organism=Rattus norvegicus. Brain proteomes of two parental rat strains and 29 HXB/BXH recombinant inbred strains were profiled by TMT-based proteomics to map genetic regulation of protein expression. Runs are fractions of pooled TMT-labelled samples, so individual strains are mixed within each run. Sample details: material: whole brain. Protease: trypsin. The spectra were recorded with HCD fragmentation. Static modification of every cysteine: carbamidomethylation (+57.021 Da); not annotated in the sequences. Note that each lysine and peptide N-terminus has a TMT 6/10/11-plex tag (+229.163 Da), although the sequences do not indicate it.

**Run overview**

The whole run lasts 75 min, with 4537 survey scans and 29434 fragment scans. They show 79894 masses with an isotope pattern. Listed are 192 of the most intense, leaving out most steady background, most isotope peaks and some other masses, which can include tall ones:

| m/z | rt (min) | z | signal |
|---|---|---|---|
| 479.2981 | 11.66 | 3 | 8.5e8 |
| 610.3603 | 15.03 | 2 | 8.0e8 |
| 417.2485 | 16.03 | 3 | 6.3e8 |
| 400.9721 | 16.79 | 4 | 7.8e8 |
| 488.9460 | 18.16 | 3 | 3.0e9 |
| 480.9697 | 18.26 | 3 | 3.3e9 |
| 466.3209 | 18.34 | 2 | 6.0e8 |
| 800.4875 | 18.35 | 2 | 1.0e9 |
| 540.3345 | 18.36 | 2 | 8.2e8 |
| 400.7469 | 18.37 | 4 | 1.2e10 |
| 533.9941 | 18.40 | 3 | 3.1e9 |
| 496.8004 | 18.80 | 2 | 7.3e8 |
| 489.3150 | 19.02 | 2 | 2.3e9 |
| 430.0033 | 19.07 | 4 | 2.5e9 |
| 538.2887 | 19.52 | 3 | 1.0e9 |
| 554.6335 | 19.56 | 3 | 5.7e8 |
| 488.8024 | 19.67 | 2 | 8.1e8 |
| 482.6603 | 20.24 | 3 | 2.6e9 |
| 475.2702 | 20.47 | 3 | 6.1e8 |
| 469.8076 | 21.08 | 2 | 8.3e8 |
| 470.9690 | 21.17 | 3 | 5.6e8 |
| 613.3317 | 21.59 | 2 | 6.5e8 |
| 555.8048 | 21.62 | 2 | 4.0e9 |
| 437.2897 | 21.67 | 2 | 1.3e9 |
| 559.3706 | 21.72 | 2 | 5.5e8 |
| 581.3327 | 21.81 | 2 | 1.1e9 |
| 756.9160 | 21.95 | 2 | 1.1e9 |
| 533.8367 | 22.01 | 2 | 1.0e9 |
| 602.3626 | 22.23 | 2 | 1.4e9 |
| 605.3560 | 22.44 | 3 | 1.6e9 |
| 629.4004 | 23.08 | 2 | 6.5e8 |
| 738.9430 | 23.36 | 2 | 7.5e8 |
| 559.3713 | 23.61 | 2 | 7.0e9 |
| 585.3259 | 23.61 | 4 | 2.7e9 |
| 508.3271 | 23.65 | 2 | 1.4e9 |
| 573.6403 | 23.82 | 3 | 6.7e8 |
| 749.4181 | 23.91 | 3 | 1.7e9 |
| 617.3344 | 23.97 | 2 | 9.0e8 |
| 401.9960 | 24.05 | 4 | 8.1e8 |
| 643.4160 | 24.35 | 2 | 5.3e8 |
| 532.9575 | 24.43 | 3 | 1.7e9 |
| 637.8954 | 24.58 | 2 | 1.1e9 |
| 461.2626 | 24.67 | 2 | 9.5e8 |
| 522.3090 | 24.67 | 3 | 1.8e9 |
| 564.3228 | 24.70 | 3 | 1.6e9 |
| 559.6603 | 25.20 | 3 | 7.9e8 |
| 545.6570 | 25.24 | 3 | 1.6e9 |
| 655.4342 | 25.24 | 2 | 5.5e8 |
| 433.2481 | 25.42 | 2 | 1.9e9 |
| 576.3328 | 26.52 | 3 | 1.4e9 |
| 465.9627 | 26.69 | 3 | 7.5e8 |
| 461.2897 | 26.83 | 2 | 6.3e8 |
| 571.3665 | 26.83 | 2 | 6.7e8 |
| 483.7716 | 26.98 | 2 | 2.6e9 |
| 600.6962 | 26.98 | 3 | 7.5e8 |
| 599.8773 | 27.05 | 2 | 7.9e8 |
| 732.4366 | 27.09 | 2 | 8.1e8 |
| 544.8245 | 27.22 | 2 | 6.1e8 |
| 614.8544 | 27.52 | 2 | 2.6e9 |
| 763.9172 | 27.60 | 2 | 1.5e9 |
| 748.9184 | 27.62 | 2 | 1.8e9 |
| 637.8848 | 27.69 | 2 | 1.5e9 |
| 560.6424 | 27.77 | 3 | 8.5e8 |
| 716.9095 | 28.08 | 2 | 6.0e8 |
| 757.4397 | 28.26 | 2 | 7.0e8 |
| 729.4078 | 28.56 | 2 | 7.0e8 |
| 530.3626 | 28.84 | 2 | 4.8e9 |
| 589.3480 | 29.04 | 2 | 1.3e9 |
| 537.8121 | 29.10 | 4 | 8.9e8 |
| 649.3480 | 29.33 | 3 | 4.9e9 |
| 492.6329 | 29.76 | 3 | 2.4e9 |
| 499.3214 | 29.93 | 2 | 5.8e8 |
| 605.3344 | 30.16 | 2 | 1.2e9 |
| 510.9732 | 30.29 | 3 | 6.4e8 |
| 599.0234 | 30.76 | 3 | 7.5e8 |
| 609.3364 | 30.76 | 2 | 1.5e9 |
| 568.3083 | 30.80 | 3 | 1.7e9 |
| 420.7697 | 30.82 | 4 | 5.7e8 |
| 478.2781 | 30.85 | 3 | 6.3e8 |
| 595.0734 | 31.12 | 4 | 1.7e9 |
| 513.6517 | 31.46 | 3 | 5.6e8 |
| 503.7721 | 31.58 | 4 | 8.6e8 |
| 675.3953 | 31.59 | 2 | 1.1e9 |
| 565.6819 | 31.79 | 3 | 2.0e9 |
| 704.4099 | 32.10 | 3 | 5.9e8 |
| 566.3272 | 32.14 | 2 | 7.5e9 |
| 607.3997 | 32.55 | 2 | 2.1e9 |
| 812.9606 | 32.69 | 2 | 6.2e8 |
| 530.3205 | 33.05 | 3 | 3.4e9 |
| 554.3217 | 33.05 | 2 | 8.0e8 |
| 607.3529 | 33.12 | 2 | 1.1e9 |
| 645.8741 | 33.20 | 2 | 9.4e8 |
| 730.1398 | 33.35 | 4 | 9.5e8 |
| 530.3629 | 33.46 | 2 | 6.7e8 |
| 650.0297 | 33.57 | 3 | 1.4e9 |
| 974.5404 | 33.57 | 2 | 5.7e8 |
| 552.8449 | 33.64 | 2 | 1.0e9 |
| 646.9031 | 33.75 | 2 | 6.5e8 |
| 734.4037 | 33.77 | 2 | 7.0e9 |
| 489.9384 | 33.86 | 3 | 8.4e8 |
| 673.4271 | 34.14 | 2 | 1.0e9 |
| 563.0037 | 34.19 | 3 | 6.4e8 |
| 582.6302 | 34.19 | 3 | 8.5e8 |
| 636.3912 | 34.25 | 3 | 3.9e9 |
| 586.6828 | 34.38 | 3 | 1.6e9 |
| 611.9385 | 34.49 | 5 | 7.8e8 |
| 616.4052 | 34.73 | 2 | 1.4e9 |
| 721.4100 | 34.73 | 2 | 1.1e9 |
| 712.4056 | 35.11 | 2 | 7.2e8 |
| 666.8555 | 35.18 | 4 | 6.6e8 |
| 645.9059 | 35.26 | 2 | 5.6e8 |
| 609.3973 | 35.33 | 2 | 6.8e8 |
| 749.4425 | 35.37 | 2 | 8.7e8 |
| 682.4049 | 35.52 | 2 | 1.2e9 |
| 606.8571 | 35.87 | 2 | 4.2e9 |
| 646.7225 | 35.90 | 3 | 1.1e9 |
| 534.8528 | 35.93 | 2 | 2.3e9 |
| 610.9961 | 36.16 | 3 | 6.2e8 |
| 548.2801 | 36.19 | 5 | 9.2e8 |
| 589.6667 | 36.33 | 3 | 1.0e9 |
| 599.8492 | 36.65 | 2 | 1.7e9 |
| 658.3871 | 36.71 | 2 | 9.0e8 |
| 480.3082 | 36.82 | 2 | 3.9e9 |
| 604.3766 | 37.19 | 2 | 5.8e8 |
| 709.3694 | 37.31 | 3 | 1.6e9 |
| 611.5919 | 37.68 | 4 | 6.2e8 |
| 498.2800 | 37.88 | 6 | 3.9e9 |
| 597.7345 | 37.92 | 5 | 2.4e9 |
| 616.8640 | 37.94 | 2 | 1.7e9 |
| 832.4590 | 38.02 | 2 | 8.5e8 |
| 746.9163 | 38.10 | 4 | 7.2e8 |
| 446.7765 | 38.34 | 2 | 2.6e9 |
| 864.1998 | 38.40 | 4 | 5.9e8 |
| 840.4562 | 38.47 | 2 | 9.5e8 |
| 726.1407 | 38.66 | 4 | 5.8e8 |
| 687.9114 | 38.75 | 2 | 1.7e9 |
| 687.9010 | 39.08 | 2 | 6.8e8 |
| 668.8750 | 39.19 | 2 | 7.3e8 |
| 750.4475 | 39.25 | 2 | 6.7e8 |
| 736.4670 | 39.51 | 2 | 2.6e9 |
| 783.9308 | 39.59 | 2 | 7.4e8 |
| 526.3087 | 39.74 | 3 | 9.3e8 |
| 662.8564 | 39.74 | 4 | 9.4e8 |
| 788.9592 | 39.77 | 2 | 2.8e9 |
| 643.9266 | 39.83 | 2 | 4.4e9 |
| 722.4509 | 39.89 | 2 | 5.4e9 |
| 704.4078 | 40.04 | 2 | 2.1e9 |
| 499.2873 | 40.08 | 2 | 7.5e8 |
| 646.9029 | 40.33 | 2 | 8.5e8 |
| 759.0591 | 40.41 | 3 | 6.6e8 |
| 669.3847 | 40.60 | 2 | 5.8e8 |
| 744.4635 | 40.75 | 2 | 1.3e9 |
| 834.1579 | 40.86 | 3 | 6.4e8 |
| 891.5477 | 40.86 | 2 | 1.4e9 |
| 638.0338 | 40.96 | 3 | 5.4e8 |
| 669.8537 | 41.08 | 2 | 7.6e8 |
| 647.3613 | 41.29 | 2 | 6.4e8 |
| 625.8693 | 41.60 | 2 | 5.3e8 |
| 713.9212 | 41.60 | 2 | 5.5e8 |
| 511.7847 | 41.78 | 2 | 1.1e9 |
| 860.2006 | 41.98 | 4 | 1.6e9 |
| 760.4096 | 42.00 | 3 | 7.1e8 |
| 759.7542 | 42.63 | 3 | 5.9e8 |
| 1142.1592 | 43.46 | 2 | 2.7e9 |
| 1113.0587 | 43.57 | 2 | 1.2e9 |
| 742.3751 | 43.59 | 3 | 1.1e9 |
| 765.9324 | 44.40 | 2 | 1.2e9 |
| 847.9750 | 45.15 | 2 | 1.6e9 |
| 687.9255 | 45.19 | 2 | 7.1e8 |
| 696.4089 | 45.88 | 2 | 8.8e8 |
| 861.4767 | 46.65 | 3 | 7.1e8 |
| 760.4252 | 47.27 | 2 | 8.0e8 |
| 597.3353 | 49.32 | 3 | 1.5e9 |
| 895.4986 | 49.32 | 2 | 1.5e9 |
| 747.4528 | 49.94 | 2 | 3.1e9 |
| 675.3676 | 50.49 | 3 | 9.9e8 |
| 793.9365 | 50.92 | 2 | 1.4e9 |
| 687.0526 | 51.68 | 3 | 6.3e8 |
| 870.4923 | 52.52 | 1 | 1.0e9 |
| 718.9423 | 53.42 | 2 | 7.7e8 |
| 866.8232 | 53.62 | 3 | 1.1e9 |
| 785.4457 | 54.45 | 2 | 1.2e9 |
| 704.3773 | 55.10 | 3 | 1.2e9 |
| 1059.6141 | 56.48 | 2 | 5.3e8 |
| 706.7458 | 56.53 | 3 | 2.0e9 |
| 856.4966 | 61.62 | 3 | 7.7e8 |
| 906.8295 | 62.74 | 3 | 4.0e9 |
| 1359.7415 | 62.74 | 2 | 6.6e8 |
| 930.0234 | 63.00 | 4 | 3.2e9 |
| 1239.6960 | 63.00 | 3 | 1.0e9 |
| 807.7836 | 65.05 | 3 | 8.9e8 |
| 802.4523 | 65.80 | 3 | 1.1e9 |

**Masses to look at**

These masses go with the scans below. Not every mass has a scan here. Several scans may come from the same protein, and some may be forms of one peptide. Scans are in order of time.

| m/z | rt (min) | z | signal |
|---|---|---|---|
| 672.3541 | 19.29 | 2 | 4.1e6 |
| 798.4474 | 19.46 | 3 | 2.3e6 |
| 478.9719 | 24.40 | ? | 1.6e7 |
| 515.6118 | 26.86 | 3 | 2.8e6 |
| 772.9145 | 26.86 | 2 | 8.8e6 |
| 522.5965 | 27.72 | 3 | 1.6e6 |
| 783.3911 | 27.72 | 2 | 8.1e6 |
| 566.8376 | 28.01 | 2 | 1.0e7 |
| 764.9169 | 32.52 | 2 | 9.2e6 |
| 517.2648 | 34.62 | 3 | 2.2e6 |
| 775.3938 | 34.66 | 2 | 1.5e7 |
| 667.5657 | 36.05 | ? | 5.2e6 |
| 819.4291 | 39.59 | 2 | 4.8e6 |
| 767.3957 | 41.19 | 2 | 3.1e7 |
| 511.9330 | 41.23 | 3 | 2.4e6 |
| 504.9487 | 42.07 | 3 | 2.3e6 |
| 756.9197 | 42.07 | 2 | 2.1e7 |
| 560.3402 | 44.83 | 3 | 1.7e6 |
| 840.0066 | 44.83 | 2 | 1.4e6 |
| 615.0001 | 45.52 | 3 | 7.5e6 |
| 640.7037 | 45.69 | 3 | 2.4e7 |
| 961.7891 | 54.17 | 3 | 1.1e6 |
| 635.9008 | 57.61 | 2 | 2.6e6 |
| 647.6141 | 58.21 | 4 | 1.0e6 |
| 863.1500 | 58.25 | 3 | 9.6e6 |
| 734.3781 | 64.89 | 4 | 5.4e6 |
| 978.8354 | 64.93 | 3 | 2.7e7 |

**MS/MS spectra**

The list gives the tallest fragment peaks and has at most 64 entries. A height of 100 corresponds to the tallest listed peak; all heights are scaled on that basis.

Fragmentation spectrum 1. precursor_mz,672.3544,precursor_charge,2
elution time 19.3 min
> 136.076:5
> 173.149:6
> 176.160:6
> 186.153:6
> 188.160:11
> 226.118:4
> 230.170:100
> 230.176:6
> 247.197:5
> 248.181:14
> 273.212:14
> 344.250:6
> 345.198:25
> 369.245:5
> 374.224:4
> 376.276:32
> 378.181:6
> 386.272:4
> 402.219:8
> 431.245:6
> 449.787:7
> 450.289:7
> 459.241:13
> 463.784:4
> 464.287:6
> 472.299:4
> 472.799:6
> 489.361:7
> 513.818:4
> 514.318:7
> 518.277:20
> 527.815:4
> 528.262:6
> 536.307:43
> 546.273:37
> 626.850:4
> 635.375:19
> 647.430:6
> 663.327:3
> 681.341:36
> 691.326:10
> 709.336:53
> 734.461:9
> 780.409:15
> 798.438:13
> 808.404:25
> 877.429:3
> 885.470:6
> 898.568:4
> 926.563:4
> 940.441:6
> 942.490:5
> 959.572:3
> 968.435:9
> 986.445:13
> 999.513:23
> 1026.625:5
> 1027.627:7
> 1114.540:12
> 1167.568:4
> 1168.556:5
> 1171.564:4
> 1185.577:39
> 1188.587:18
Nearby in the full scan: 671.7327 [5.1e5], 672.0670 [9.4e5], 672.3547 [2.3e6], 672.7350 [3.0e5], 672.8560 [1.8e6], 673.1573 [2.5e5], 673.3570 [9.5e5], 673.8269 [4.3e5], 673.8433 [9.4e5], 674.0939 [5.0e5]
Matches:
- DGGSYVCK (confidence 99%)
Protein: Neural cell adhesion molecule 2 (Ncam2, A0ABK0LEM6)
Annotated peaks: Y immonium 136.076 | intact tag 230.170 | b_1 345.198 | a_2 374.224 | y_1 376.276 | b_2 402.219 | a_3 431.245 | b_3 459.241 | a_4 518.277 | b_4-H2O 528.262 | y_2 536.307 | b_4 546.273 | y_3 635.375 | a_5 681.341 | b_5-H2O 691.326 | b_5 709.336 | a_6 780.409 | y_4 798.438 | b_6 808.404 | y_5 885.470 | a_7 940.441 | y_6 942.490 | b_7 968.435 | y_7 999.513

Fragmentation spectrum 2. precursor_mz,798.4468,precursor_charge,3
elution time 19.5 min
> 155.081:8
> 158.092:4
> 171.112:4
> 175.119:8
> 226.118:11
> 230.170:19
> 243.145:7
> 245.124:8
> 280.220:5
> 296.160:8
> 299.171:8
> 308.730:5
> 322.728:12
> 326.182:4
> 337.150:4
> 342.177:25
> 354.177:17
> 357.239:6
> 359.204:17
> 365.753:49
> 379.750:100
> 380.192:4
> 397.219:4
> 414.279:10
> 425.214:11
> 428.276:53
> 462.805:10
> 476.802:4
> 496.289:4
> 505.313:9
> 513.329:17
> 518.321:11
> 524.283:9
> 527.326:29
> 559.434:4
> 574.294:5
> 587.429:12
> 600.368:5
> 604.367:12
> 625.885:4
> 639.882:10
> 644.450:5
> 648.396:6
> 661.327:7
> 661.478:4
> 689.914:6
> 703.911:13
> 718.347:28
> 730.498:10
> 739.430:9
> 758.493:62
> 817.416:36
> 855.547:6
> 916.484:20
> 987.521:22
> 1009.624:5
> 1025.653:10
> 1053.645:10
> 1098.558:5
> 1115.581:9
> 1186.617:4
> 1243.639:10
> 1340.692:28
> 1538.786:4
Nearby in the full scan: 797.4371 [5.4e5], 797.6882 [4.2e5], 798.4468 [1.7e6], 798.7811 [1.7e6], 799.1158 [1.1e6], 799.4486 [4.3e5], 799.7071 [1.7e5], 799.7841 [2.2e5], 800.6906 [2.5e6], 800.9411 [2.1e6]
Matches:
- KGNPPTPGAQAVVGSSQPSR (confidence 99%)
Protein: RING-type E3 ubiquitin transferase (Zfp598, D3ZR64)
Annotated peaks: internal PG 155.081 | y_1-NH3 158.092 | internal AV 171.112 | y_1 175.119 | internal QP 226.118 | intact tag 230.170 | y_2-NH3 245.124 | internal PPT 296.160 | internal QAV 299.171 | b_2^2 322.728 | y_3-NH3 342.177 | internal PGAQ 354.177 | y_3 359.204 | b_3^2 379.750 | internal PGAQA 425.214 | b_4^2 428.276 | b_5^2 476.802 | b_6-H2O^2 518.321 | internal PGAQAV 524.283 | b_6^2 527.326 | a_1 559.434 | y_5 574.294 | b_1 587.429 | b_8^2 604.367 | b_9^2 639.882 | b_2 644.450 | y_6 661.327 | b_10^2 703.911 | y_7 718.347 | a_3 730.498 | b_11^2 739.430 | b_3 758.493 | y_8 817.416 | b_4 855.547 | y_9 916.484 | y_10 987.521 | a_6 1025.653 | b_6 1053.645 | y_11-NH3 1098.558 | y_11 1115.581 | y_12 1186.617 | y_13 1243.639 | y_14 1340.692 | y_16 1538.786

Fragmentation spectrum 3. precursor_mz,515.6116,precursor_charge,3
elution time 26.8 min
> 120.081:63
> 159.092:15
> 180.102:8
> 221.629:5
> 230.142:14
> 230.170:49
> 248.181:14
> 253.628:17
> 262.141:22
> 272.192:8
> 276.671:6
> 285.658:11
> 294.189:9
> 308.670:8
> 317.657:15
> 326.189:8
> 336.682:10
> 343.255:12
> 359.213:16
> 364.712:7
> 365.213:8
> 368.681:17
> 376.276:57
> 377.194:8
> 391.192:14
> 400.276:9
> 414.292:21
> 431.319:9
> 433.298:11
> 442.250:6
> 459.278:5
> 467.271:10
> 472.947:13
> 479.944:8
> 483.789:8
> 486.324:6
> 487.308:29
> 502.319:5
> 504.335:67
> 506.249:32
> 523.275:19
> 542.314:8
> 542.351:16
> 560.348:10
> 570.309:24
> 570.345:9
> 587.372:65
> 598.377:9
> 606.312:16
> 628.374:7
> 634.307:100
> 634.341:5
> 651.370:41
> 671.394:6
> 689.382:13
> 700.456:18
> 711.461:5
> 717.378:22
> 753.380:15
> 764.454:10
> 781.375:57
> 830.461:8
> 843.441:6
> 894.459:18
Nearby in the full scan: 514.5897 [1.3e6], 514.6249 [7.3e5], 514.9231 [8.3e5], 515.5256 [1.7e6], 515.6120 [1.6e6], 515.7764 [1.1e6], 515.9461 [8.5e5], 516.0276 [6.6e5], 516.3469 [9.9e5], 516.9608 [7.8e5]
Matches:
- EM[Oxidation]QFLM[Oxidation]QK (confidence 99%)
Protein: Microtubule-associated protein 1A (Map1a, P34926)
Annotated peaks: F immonium 120.081 | intact tag 230.170 | y_3-CH4SO^2 294.189 | y_3^2 326.189 | b_1 359.213 | y_1 376.276 | b_2-CH4SO 442.250 | y_2-H2O 486.324 | y_2-NH3 487.308 | y_2 504.335 | b_2 506.249 | b_3-CH4SO 570.309 | y_3-CH4SO 587.372 | a_3 606.312 | b_3 634.307 | y_3-NH3 634.341 | y_3 651.370 | y_4-CH4SO 700.456 | b_4-CH4SO 717.378 | a_4 753.380 | y_4 764.454 | b_4 781.375 | b_5-CH4SO 830.461 | b_5 894.459

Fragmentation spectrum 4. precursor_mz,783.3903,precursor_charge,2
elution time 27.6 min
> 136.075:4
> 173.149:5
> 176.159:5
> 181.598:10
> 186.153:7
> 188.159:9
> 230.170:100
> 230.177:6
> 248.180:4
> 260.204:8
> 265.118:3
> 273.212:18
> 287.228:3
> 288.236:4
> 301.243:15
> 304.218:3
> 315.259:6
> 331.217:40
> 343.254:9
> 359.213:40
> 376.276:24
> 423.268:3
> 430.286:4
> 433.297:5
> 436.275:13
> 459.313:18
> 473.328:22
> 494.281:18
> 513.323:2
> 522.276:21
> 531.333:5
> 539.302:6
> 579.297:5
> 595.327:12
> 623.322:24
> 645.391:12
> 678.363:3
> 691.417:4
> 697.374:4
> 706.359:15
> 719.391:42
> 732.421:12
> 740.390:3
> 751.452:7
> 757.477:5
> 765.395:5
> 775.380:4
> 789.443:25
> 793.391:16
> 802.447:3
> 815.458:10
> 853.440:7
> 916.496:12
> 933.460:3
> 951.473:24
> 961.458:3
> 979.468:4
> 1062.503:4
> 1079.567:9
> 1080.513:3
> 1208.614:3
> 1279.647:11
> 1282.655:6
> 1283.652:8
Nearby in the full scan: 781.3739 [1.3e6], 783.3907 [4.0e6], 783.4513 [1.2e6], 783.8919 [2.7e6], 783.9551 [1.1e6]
Matches:
- EYTM[Oxidation]SWM[Oxidation]K (confidence 90%)
Protein: NAD-dependent protein deacetylase sirtuin-2 (Sirt2, Q5RJQ4)
Annotated peaks: Y immonium 136.075 | intact tag 230.170 | a_1 331.217 | b_1 359.213 | y_1 376.276 | y_2-CH4SO 459.313 | a_2 494.281 | b_2 522.276 | a_3 595.327 | b_3 623.322 | y_3-CH4SO 645.391 | b_4-CH4SO 706.359 | y_4-CH4SO 732.421 | b_5-CH4SO 793.391 | b_6-CH4SO 979.468

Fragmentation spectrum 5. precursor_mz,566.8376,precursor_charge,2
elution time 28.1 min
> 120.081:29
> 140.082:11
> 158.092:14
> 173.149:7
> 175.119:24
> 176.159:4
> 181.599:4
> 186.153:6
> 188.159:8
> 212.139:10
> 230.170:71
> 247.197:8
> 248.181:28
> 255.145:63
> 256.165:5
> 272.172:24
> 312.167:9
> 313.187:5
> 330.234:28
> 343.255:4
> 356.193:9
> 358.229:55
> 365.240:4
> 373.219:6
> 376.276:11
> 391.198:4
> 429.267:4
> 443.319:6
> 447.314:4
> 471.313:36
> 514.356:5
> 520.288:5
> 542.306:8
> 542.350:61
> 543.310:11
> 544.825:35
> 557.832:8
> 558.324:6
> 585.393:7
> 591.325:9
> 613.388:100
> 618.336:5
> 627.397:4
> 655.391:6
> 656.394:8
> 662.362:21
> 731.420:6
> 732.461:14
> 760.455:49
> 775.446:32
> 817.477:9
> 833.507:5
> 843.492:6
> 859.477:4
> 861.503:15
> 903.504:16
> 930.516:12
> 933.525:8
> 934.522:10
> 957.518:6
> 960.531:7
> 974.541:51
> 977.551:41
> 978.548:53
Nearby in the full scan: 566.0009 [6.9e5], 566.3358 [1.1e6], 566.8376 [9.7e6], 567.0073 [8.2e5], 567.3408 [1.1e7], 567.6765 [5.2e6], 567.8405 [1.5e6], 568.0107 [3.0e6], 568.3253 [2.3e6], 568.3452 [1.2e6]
Matches:
- QLAAFTPR (confidence 99%)
Protein: Transmembrane protein 201 (Tmem201, D3ZBW3)
Annotated peaks: F immonium 120.081 | y_1-NH3 158.092 | y_1 175.119 | intact tag 230.170 | y_2-NH3 255.145 | internal LAA 256.165 | y_2 272.172 | a_1 330.234 | y_3-NH3 356.193 | b_1 358.229 | y_3 373.219 | internal AAFT 391.198 | a_2 443.319 | b_2 471.313 | a_3 514.356 | y_4 520.288 | b_3 542.350 | prec-H2O^2 557.832 | prec-NH3^2 558.324 | a_4 585.393 | y_5 591.325 | b_4 613.388 | y_6 662.362 | a_5 732.461 | b_5 760.455 | y_7 775.446 | a_6 833.507 | b_6-H2O 843.492 | b_6 861.503

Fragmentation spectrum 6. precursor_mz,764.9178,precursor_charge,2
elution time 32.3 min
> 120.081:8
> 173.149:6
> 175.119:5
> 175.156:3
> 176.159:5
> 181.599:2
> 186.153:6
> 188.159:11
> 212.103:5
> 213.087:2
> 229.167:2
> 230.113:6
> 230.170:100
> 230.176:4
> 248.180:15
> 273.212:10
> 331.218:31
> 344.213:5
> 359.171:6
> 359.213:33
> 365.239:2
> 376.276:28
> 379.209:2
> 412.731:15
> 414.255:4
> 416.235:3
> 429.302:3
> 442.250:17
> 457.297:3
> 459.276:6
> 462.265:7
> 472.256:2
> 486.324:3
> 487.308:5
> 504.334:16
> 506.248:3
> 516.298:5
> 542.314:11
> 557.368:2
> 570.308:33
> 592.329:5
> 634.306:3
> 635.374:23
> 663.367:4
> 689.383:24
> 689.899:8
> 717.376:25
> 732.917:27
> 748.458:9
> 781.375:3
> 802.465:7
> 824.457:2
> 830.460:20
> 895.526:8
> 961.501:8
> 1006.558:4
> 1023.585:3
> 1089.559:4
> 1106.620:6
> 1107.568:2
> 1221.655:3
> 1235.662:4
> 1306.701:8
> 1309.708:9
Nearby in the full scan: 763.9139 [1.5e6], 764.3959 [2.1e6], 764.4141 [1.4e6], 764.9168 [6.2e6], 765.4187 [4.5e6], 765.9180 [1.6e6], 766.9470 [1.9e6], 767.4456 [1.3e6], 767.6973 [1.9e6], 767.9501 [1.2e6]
Against scan 3, this peptide measures about 15.99 Da lighter. The peaks in common include that scan's b_1, b_2, b_3, b_4, y_1 and y_2. Moved by the same mass: scan 3's y_3 to 635.374, y_4 to 748.458.
Matches:
- EM[Oxidation]QFLMQK (confidence 99%)
Protein: Microtubule-associated protein 1A (Map1a, P34926)
Annotated peaks: F immonium 120.081 | intact tag 230.170 | a_1 331.218 | b_1 359.213 | y_1 376.276 | b_2-CH4SO 442.250 | y_2-H2O 486.324 | y_2-NH3 487.308 | y_2 504.334 | b_2 506.248 | b_3-CH4SO 570.308 | b_3 634.306 | y_3 635.374 | b_4-CH4SO 717.376 | prec-CH4SO^2 732.917 | y_4 748.458 | b_4 781.375 | b_5-CH4SO 830.460 | y_5 895.526 | b_6-CH4SO 961.501 | y_6-NH3 1006.558 | y_6 1023.585 | b_7-CH4SO 1089.559 | y_7-CH4SO 1106.620

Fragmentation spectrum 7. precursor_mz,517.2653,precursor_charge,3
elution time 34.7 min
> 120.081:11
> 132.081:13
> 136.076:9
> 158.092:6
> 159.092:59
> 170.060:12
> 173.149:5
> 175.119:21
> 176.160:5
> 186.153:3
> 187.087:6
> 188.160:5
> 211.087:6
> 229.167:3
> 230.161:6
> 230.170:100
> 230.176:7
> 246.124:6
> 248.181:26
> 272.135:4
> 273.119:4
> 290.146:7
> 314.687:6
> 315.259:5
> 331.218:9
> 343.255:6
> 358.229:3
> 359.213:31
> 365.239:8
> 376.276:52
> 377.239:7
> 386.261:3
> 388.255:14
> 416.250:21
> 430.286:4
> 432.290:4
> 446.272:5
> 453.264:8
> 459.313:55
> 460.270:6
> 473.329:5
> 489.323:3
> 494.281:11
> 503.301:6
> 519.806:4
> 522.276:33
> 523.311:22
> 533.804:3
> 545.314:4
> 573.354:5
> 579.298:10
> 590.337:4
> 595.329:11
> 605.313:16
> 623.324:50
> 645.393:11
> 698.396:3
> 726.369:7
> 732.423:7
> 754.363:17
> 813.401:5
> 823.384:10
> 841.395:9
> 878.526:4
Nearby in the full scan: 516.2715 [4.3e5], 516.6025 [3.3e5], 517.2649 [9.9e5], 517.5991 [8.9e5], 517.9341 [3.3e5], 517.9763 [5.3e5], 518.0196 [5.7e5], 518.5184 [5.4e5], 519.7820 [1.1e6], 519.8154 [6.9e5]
Against scan 4, this peptide measures about 15.99 Da lighter. Shared peaks include scan 4's b_1, b_2, b_3 and y_1.
Matches:
- EYTMSWM[Oxidation]K (confidence 99%)
Protein: NAD-dependent protein deacetylase sirtuin-2 (Sirt2, Q5RJQ4)
Annotated peaks: Y immonium 136.076 | W immonium 159.092 | intact tag 230.170 | a_1 331.218 | b_1 359.213 | y_1 376.276 | y_2-CH4SO 459.313 | a_2 494.281 | b_2 522.276 | y_2 523.311 | a_3 595.329 | b_3-H2O 605.313 | b_3 623.324 | y_3-CH4SO 645.393 | a_4 726.369 | y_4-CH4SO 732.423 | b_4 754.363 | a_5 813.401 | b_5-H2O 823.384 | b_5 841.395

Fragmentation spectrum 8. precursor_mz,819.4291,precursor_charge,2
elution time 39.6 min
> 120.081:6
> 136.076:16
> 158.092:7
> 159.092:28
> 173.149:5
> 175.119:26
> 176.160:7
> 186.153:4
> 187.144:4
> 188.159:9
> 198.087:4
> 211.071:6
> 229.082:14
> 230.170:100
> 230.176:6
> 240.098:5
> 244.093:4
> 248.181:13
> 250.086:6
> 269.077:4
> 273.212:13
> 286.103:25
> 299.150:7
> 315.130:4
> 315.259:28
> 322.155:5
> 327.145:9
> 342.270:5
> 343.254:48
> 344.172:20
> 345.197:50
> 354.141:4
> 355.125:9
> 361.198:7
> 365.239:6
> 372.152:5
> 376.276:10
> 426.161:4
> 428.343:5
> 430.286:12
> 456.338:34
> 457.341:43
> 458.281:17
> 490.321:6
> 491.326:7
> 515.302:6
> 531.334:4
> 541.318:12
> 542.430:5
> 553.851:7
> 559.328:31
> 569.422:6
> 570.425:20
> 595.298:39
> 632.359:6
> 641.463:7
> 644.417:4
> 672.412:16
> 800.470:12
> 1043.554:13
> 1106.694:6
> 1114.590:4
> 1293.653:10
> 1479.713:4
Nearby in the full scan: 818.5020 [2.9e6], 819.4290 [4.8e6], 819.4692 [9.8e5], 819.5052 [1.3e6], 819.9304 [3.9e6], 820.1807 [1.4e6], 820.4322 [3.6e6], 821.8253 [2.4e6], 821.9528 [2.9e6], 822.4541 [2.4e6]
Matches:
- DITLQQDAYWR (confidence 99%)
Protein: Microtubule-associated protein 1A (Map1a, P34926)
Annotated peaks: Y immonium 136.076 | y_1-NH3 158.092 | W immonium 159.092 | y_1 175.119 | intact tag 230.170 | internal QDA 315.130 | y_2-NH3 344.172 | b_1 345.197 | y_2 361.198 | internal QQD 372.152 | a_2 430.286 | b_2 458.281 | a_3 531.334 | b_3-H2O 541.318 | b_3 559.328 | y_4 595.298 | a_4 644.417 | b_4 672.412 | b_5 800.470 | b_7 1043.554 | b_8 1114.590 | y_10 1293.653

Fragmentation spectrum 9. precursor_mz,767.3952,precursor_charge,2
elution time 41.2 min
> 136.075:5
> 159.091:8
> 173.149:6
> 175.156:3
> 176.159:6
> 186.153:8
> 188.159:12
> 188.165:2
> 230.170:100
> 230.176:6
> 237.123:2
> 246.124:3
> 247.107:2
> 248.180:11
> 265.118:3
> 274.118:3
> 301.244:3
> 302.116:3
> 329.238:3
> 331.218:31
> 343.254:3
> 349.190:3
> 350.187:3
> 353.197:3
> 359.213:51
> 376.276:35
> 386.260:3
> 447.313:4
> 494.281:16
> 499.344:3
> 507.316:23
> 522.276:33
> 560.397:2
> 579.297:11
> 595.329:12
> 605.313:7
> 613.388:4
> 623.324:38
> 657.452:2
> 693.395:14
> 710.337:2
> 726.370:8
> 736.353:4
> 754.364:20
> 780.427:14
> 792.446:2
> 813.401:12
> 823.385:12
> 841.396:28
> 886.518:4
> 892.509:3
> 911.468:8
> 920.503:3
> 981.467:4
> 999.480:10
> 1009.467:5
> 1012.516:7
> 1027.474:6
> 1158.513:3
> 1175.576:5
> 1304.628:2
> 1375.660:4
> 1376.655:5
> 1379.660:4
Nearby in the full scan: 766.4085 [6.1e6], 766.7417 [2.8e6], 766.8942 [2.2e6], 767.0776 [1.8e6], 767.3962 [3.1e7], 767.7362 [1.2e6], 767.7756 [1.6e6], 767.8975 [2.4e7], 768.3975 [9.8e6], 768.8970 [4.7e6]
Against scan 7, this peptide measures about 16.00 Da lighter. The peaks in common include that scan's b_1, b_2, b_3, b_4, b_5 and y_1. Shifted by that mass: scan 7's y_2 to 507.316.
Matches:
- EYTMSWMK (confidence 99%)
Protein: NAD-dependent protein deacetylase sirtuin-2 (Sirt2, Q5RJQ4)
Annotated peaks: Y immonium 136.075 | W immonium 159.091 | intact tag 230.170 | internal YT-CO 237.123 | internal SW-CO 246.124 | internal YT-H2O 247.107 | internal YT 265.118 | internal SW 274.118 | a_1 331.218 | b_1 359.213 | y_1 376.276 | a_2 494.281 | y_2 507.316 | b_2 522.276 | a_3 595.329 | b_3-H2O 605.313 | b_3 623.324 | y_3 693.395 | a_4 726.370 | b_4-H2O 736.353 | b_4 754.364 | y_4 780.427 | a_5 813.401 | b_5-H2O 823.385 | b_5 841.396 | y_5 911.468 | a_6 999.480 | b_6-H2O 1009.467 | y_6 1012.516 | b_6 1027.474 | b_7 1158.513 | y_7 1175.576

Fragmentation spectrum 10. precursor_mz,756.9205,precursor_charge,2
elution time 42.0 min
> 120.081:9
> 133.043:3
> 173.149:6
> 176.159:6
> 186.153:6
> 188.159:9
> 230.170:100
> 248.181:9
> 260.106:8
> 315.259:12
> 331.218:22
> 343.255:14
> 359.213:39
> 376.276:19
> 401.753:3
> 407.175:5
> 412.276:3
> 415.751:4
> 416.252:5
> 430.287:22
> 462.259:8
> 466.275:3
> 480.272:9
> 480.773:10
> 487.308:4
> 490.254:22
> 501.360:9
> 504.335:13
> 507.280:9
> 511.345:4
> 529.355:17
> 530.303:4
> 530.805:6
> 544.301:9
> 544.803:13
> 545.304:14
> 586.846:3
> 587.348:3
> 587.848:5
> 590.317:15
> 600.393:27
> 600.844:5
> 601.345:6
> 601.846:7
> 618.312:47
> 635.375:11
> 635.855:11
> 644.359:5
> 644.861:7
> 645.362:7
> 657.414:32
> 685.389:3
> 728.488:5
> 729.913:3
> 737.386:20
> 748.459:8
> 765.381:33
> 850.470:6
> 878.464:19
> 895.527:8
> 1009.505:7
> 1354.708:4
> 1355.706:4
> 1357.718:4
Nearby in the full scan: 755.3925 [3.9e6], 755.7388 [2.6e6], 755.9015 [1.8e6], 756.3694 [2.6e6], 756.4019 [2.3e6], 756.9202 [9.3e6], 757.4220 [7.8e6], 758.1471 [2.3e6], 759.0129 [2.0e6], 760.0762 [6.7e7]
Against scan 6, the neutral mass is about 15.99 Da lighter. Shared peaks include scan 6's b_1, y_1, y_2, y_3, y_4 and y_5. Moved by the same mass: scan 6's b_2 to 490.254, b_3 to 618.312, b_4 to 765.381.
Matches:
- EMQFLMQK (confidence 99%)
Protein: Microtubule-associated protein 1A (Map1a, P34926)
Annotated peaks: F immonium 120.081 | intact tag 230.170 | a_1 331.218 | b_1 359.213 | y_1 376.276 | internal MQF 407.175 | a_2 462.259 | y_2-NH3 487.308 | b_2 490.254 | y_2 504.335 | a_3 590.317 | b_3 618.312 | y_3 635.375 | a_4 737.386 | y_4 748.459 | b_4 765.381 | a_5 850.470 | b_5 878.464 | y_5 895.527 | b_6 1009.505

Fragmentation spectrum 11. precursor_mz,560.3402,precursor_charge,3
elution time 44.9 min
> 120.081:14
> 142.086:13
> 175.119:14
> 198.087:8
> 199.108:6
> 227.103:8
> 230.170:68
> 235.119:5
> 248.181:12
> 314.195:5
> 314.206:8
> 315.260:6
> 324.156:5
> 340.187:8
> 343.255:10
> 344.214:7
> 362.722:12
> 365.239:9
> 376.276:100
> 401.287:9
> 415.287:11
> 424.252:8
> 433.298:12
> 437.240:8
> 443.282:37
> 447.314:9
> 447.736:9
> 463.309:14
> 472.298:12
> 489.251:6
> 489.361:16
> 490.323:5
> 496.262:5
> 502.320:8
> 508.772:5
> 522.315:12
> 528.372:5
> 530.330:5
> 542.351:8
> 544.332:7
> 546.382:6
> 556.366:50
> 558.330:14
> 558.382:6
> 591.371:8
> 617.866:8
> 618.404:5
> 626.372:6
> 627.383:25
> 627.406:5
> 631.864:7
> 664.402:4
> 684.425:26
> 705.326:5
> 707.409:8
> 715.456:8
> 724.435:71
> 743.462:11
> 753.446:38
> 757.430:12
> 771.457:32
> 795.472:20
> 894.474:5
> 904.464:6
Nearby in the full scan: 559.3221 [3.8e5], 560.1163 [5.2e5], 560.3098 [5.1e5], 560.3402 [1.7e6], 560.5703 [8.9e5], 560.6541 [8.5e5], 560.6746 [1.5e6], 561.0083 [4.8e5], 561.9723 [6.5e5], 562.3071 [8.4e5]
Matches:
- GGVIAGSLAPPELIR (confidence 99%)
Protein: Medium-chain acyl-CoA ligase ACSF2, mitochondrial (Acsf2, Q499N5)
Annotated peaks: y_1 175.119 | internal PE-CO 199.108 | internal PE 227.103 | intact tag 230.170 | y_5^2 314.195 | internal PPE 324.156 | internal PEL 340.187 | b_2 344.214 | y_6^2 362.722 | y_3 401.287 | a_3 415.287 | internal PPEL 437.240 | b_3 443.282 | a_4 528.372 | y_4 530.330 | b_4 556.366 | y_5 627.383 | b_5 627.406 | b_6 684.425 | y_6-NH3 707.409 | y_6 724.435 | a_7 743.462 | b_7-H2O 753.446 | b_7 771.457 | y_7 795.472

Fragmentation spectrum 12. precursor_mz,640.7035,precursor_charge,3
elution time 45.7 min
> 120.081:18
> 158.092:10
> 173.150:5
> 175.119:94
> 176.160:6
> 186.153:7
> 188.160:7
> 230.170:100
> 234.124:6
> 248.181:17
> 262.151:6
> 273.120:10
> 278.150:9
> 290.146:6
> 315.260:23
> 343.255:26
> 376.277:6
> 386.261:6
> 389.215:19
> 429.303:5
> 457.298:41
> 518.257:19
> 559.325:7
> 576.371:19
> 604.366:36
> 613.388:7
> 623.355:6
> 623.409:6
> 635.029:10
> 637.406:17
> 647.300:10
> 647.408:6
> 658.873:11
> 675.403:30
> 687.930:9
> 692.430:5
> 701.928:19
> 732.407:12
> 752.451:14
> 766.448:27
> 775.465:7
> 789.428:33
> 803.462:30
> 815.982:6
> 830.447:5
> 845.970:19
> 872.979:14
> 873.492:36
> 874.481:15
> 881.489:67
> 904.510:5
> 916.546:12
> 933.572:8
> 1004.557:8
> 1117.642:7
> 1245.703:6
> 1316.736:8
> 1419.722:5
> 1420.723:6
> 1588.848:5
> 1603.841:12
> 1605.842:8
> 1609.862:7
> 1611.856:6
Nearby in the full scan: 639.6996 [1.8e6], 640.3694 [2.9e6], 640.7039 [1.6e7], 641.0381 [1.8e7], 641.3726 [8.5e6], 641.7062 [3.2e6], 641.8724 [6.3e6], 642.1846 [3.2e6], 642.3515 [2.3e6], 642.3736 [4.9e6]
Matches:
- LNFAQLKEEVDR (confidence 99%)
Protein: Medium-chain acyl-CoA ligase ACSF2, mitochondrial (Acsf2, Q499N5)
Annotated peaks: F immonium 120.081 | y_1-NH3 158.092 | y_1 175.119 | intact tag 230.170 | y_2-NH3 273.120 | y_2 290.146 | a_1 315.260 | b_1 343.255 | y_3 389.215 | a_2 429.303 | b_2 457.298 | y_4 518.257 | y_7^2 559.325 | a_3 576.371 | b_3 604.366 | y_8^2 623.355 | prec-NH3^3 635.029 | b_7^2 637.406 | y_5 647.300 | a_4 647.408 | y_9^2 658.873 | b_4 675.403 | b_8^2 701.928 | y_10^2 732.407 | b_9^2 766.448 | a_5 775.465 | y_11^2 789.428 | b_5 803.462 | b_10^2 815.982 | b_11^2 873.492 | b_6 916.546 | y_6 1004.557 | y_7 1117.642 | y_8 1245.703 | y_9 1316.736

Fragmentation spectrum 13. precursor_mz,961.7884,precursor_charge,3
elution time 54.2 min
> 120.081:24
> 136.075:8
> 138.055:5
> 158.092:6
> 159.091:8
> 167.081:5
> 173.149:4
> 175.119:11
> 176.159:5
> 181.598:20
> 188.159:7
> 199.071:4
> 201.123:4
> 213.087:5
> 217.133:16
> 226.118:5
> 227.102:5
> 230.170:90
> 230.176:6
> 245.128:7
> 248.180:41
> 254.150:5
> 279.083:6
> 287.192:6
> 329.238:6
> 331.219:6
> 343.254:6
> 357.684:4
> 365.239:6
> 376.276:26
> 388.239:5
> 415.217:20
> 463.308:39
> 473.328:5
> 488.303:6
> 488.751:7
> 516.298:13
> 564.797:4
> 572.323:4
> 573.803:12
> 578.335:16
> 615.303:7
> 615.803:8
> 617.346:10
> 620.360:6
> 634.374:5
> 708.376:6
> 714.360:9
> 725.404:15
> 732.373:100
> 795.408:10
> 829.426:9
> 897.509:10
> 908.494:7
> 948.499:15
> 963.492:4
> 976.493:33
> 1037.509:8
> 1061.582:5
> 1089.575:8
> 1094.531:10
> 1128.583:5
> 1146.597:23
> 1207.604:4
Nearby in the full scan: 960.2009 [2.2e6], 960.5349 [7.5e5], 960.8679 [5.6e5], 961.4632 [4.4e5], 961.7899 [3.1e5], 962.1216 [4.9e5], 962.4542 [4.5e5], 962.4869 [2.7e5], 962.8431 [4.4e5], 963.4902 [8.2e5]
Matches:
- TGQTDPFLGMMM[Oxidation]GLGGGM[Oxidation]DFDSK (confidence 20%)
- TGQTDPFLGMM[Oxidation]M[Oxidation]GLGGGMDFDSK (confidence 20%)
- TGQTDPFLGMM[Oxidation]MGLGGGM[Oxidation]DFDSK (confidence 20%)
- TGQTDPFLGM[Oxidation]MM[Oxidation]GLGGGMDFDSK (confidence 15%)
- another sequence or form (confidence 25%)
The fragments leave the site open.
Protein: NAD-dependent protein deacetylase sirtuin-2 (Sirt2, Q5RJQ4), if the peptide is right
Annotated peaks (top candidate): F immonium 120.081 | internal DP 213.087 | internal PF-CO 217.133 | intact tag 230.170 | internal PF 245.128 | internal MM[Oxidation] 279.083 | b_1 331.219 | y_1 376.276 | b_2 388.239 | y_2 463.308 | a_3 488.303 | b_3 516.298 | y_3 578.335 | b_4 617.346 | y_4-NH3 708.376 | b_5-H2O 714.360 | y_4 725.404 | b_5 732.373 | b_6 829.426 | a_7 948.499 | b_7 976.493 | y_8-CH4SO 1037.509 | a_8 1061.582 | b_8 1089.575 | y_9-CH4SO 1094.531 | b_9-H2O 1128.583 | b_9 1146.597

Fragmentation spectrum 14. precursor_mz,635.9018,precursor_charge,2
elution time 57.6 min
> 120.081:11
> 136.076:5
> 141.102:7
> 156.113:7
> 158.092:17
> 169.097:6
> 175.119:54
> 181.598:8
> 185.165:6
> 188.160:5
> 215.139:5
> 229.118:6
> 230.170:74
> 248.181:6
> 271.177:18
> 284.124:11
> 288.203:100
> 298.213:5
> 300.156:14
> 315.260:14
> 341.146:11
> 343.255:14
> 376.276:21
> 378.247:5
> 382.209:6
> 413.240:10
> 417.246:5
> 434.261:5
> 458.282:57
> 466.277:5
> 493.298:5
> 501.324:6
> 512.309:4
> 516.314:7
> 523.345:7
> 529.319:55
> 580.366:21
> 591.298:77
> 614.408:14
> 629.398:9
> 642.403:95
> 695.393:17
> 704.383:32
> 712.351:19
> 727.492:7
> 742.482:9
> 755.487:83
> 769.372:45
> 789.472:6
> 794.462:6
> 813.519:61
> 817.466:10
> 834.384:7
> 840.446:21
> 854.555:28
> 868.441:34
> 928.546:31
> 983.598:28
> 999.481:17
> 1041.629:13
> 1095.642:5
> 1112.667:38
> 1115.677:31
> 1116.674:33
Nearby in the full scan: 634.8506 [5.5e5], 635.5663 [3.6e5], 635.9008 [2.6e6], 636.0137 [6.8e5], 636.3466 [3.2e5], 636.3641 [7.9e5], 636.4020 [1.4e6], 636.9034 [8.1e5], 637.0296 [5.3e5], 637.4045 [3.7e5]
Matches:
- LDAILVELR (confidence 99%)
Protein: Hexosyltransferase (B3galt6, D3ZQC1)
Annotated peaks: y_1-NH3 158.092 | y_1 175.119 | internal VE 229.118 | intact tag 230.170 | y_2-NH3 271.177 | y_2 288.203 | internal AIL 298.213 | internal DAI 300.156 | a_1 315.260 | b_1 343.255 | internal DAIL 413.240 | y_3 417.246 | b_2 458.282 | a_3 501.324 | y_4 516.314 | b_3 529.319 | a_4 614.408 | y_5 629.398 | b_4 642.403 | a_5 727.492 | y_6 742.482 | b_5 755.487 | y_7 813.519 | b_6 854.555 | y_8 928.546 | b_7 983.598

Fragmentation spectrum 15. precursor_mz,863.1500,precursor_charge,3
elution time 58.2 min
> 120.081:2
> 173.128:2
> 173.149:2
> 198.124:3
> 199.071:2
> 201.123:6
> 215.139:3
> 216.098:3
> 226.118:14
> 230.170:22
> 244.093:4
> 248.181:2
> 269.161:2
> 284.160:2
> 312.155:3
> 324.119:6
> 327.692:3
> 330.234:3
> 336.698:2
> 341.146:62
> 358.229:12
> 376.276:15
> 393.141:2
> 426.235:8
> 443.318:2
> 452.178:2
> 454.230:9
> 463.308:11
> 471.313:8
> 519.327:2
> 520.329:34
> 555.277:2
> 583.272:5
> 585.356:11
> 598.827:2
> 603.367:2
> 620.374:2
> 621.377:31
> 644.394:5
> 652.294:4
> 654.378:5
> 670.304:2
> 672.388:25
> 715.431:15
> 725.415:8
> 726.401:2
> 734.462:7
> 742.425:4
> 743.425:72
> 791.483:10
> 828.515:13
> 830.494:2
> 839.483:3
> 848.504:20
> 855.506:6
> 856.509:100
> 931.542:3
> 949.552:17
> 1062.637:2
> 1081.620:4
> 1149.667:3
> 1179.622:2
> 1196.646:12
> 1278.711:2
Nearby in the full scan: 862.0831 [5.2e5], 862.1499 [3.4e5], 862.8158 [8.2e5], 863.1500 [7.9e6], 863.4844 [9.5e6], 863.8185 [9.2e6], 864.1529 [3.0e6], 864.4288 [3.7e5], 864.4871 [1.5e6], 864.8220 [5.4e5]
Matches:
- QLNSALPQDIESLTGGLTGSK (confidence 99%)
Protein: PTPRF interacting protein alpha 2 (Ppfia2, A0A8I6AM56)
Annotated peaks: internal SL-CO 173.128 | internal PQ-CO 198.124 | internal SL 201.123 | internal LT 215.139 | internal TGG 216.098 | internal PQ 226.118 | intact tag 230.170 | internal QD 244.093 | a_1 330.234 | internal PQD 341.146 | b_1 358.229 | y_1 376.276 | a_2 443.318 | internal LPQD 454.230 | y_2 463.308 | b_2 471.313 | y_3 520.329 | internal PQDIE 583.272 | b_3 585.356 | y_4-H2O 603.367 | y_4 621.377 | a_4 644.394 | b_4-H2O 654.378 | internal PQDIES 670.304 | b_4 672.388 | a_5 715.431 | b_5-H2O 725.415 | b_5-NH3 726.401 | y_5 734.462 | b_5 743.425 | y_6 791.483 | a_6 828.515 | y_7-H2O 830.494 | b_6-NH3 839.483 | y_7 848.504 | b_6 856.509 | y_8-H2O 931.542 | y_8 949.552 | y_9 1062.637 | b_8 1081.620 | y_10 1149.667 | b_9-NH3 1179.622 | b_9 1196.646 | y_11 1278.711

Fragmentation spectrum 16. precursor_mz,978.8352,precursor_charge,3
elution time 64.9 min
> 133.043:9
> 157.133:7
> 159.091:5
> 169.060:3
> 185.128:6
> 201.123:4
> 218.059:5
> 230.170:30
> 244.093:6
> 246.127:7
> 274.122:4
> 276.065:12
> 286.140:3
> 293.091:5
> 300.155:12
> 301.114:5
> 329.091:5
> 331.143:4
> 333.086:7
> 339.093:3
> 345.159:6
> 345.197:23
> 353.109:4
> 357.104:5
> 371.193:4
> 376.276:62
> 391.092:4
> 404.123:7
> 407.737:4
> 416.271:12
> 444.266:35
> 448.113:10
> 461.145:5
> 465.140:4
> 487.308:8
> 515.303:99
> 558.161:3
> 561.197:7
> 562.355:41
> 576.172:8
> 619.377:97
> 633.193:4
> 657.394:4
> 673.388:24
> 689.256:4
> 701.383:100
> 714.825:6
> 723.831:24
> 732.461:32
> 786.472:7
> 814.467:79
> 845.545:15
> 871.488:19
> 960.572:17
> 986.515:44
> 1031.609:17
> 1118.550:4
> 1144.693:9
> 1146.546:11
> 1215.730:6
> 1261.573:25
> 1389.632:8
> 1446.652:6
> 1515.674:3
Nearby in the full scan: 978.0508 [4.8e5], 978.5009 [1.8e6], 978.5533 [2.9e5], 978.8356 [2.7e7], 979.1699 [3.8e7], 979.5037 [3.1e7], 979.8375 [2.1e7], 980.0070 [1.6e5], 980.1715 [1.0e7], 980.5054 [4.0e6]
Matches:
- DVAWLGDCDQGCLALADLLGWK (confidence 99%)
Protein: NAD-dependent protein deacetylase sirtuin-2 (Sirt2, Q5RJQ4)
Annotated peaks: C(cam) immonium 133.043 | internal LA-CO 157.133 | W immonium 159.091 | internal LA 185.128 | internal GC 218.059 | intact tag 230.170 | internal DQ 244.093 | internal CL-CO 246.127 | internal CL 274.122 | internal DC 276.065 | internal LGD 286.140 | internal LAD 300.155 | internal DQG 301.114 | internal GCL 331.143 | internal GDC 333.086 | internal CLA 345.159 | b_1 345.197 | internal ALAD 371.193 | y_1 376.276 | internal DCD 391.092 | internal CDQ 404.123 | a_2 416.271 | b_2 444.266 | internal GDCD 448.113 | internal CDQG 461.145 | a_3 487.308 | b_3 515.303 | y_2 562.355 | y_3 619.377 | a_4 673.388 | b_4 701.383 | y_4 732.461 | a_5 786.472 | b_5 814.467 | y_5 845.545 | b_6 871.488 | y_6 960.572 | b_7 986.515 | y_7 1031.609 | a_8 1118.550 | y_8 1144.693 | b_8 1146.546 | y_9 1215.730 | b_9 1261.573 | b_10 1389.632 | b_11 1446.652

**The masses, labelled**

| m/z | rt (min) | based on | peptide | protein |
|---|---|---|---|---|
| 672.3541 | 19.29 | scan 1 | DGGSYVCK | Ncam2 |
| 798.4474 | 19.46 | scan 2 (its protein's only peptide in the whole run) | KGNPPTPGAQAVVGSSQPSR | Zfp598 (rests on one peptide) |
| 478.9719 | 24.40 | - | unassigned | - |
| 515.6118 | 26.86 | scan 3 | EM[Oxidation]QFLM[Oxidation]QK | Map1a |
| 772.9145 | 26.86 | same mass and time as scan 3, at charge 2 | EM[Oxidation]QFLM[Oxidation]QK | Map1a |
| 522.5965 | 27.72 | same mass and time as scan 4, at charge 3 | EYTM[Oxidation]SWM[Oxidation]K | Sirt2 |
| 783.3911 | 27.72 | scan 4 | EYTM[Oxidation]SWM[Oxidation]K | Sirt2 |
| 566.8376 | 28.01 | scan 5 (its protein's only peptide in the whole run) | QLAAFTPR | Tmem201 (rests on one peptide) |
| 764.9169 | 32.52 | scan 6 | EM[Oxidation]QFLMQK | Map1a |
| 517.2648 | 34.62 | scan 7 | EYTMSWM[Oxidation]K | Sirt2 |
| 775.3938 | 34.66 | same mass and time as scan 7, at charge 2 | EYTMSWM[Oxidation]K | Sirt2 |
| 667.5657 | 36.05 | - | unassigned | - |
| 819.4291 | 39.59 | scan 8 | DITLQQDAYWR | Map1a |
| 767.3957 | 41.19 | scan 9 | EYTMSWMK | Sirt2 |
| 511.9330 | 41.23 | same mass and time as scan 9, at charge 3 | EYTMSWMK | Sirt2 |
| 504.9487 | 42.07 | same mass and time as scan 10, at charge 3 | EMQFLMQK | Map1a |
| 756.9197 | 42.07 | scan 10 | EMQFLMQK | Map1a |
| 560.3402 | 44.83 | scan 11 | GGVIAGSLAPPELIR | Acsf2 |
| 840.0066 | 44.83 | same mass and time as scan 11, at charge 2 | GGVIAGSLAPPELIR | Acsf2 |
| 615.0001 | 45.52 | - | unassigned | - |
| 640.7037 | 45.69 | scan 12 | LNFAQLKEEVDR | Acsf2 |
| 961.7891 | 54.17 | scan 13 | TGQTDPFLGMMM[Oxidation]GLGGGM[Oxidation]DFDSK (only a guess) | Sirt2, if the peptide is right |
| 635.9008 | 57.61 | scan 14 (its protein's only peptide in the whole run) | LDAILVELR | B3galt6 (rests on one peptide) |
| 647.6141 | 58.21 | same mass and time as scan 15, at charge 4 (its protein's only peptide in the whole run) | QLNSALPQDIESLTGGLTGSK | Ppfia2 (rests on one peptide) |
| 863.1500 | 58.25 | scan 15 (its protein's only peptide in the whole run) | QLNSALPQDIESLTGGLTGSK | Ppfia2 (rests on one peptide) |
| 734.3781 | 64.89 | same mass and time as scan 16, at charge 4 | DVAWLGDCDQGCLALADLLGWK | Sirt2 |
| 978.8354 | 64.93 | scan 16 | DVAWLGDCDQGCLALADLLGWK | Sirt2 |

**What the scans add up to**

- Scans 3, 6, 8 and 10: 2 peptides of Microtubule-associated protein 1A (Map1a, P34926). These scans cover residues 211-218 and 1655-1665 of its 2774 residues.
- Scans 4, 7, 9 and 16: 2 peptides of NAD-dependent protein deacetylase sirtuin-2 (Sirt2, Q5RJQ4). These scans cover residues 166-173 and 280-301 of its 350 residues. Scan 13 may belong here too.
- Scans 11 and 12: 2 peptides of Medium-chain acyl-CoA ligase ACSF2, mitochondrial (Acsf2, Q499N5). These scans cover residues 100-111 and 379-393 of its 615 residues.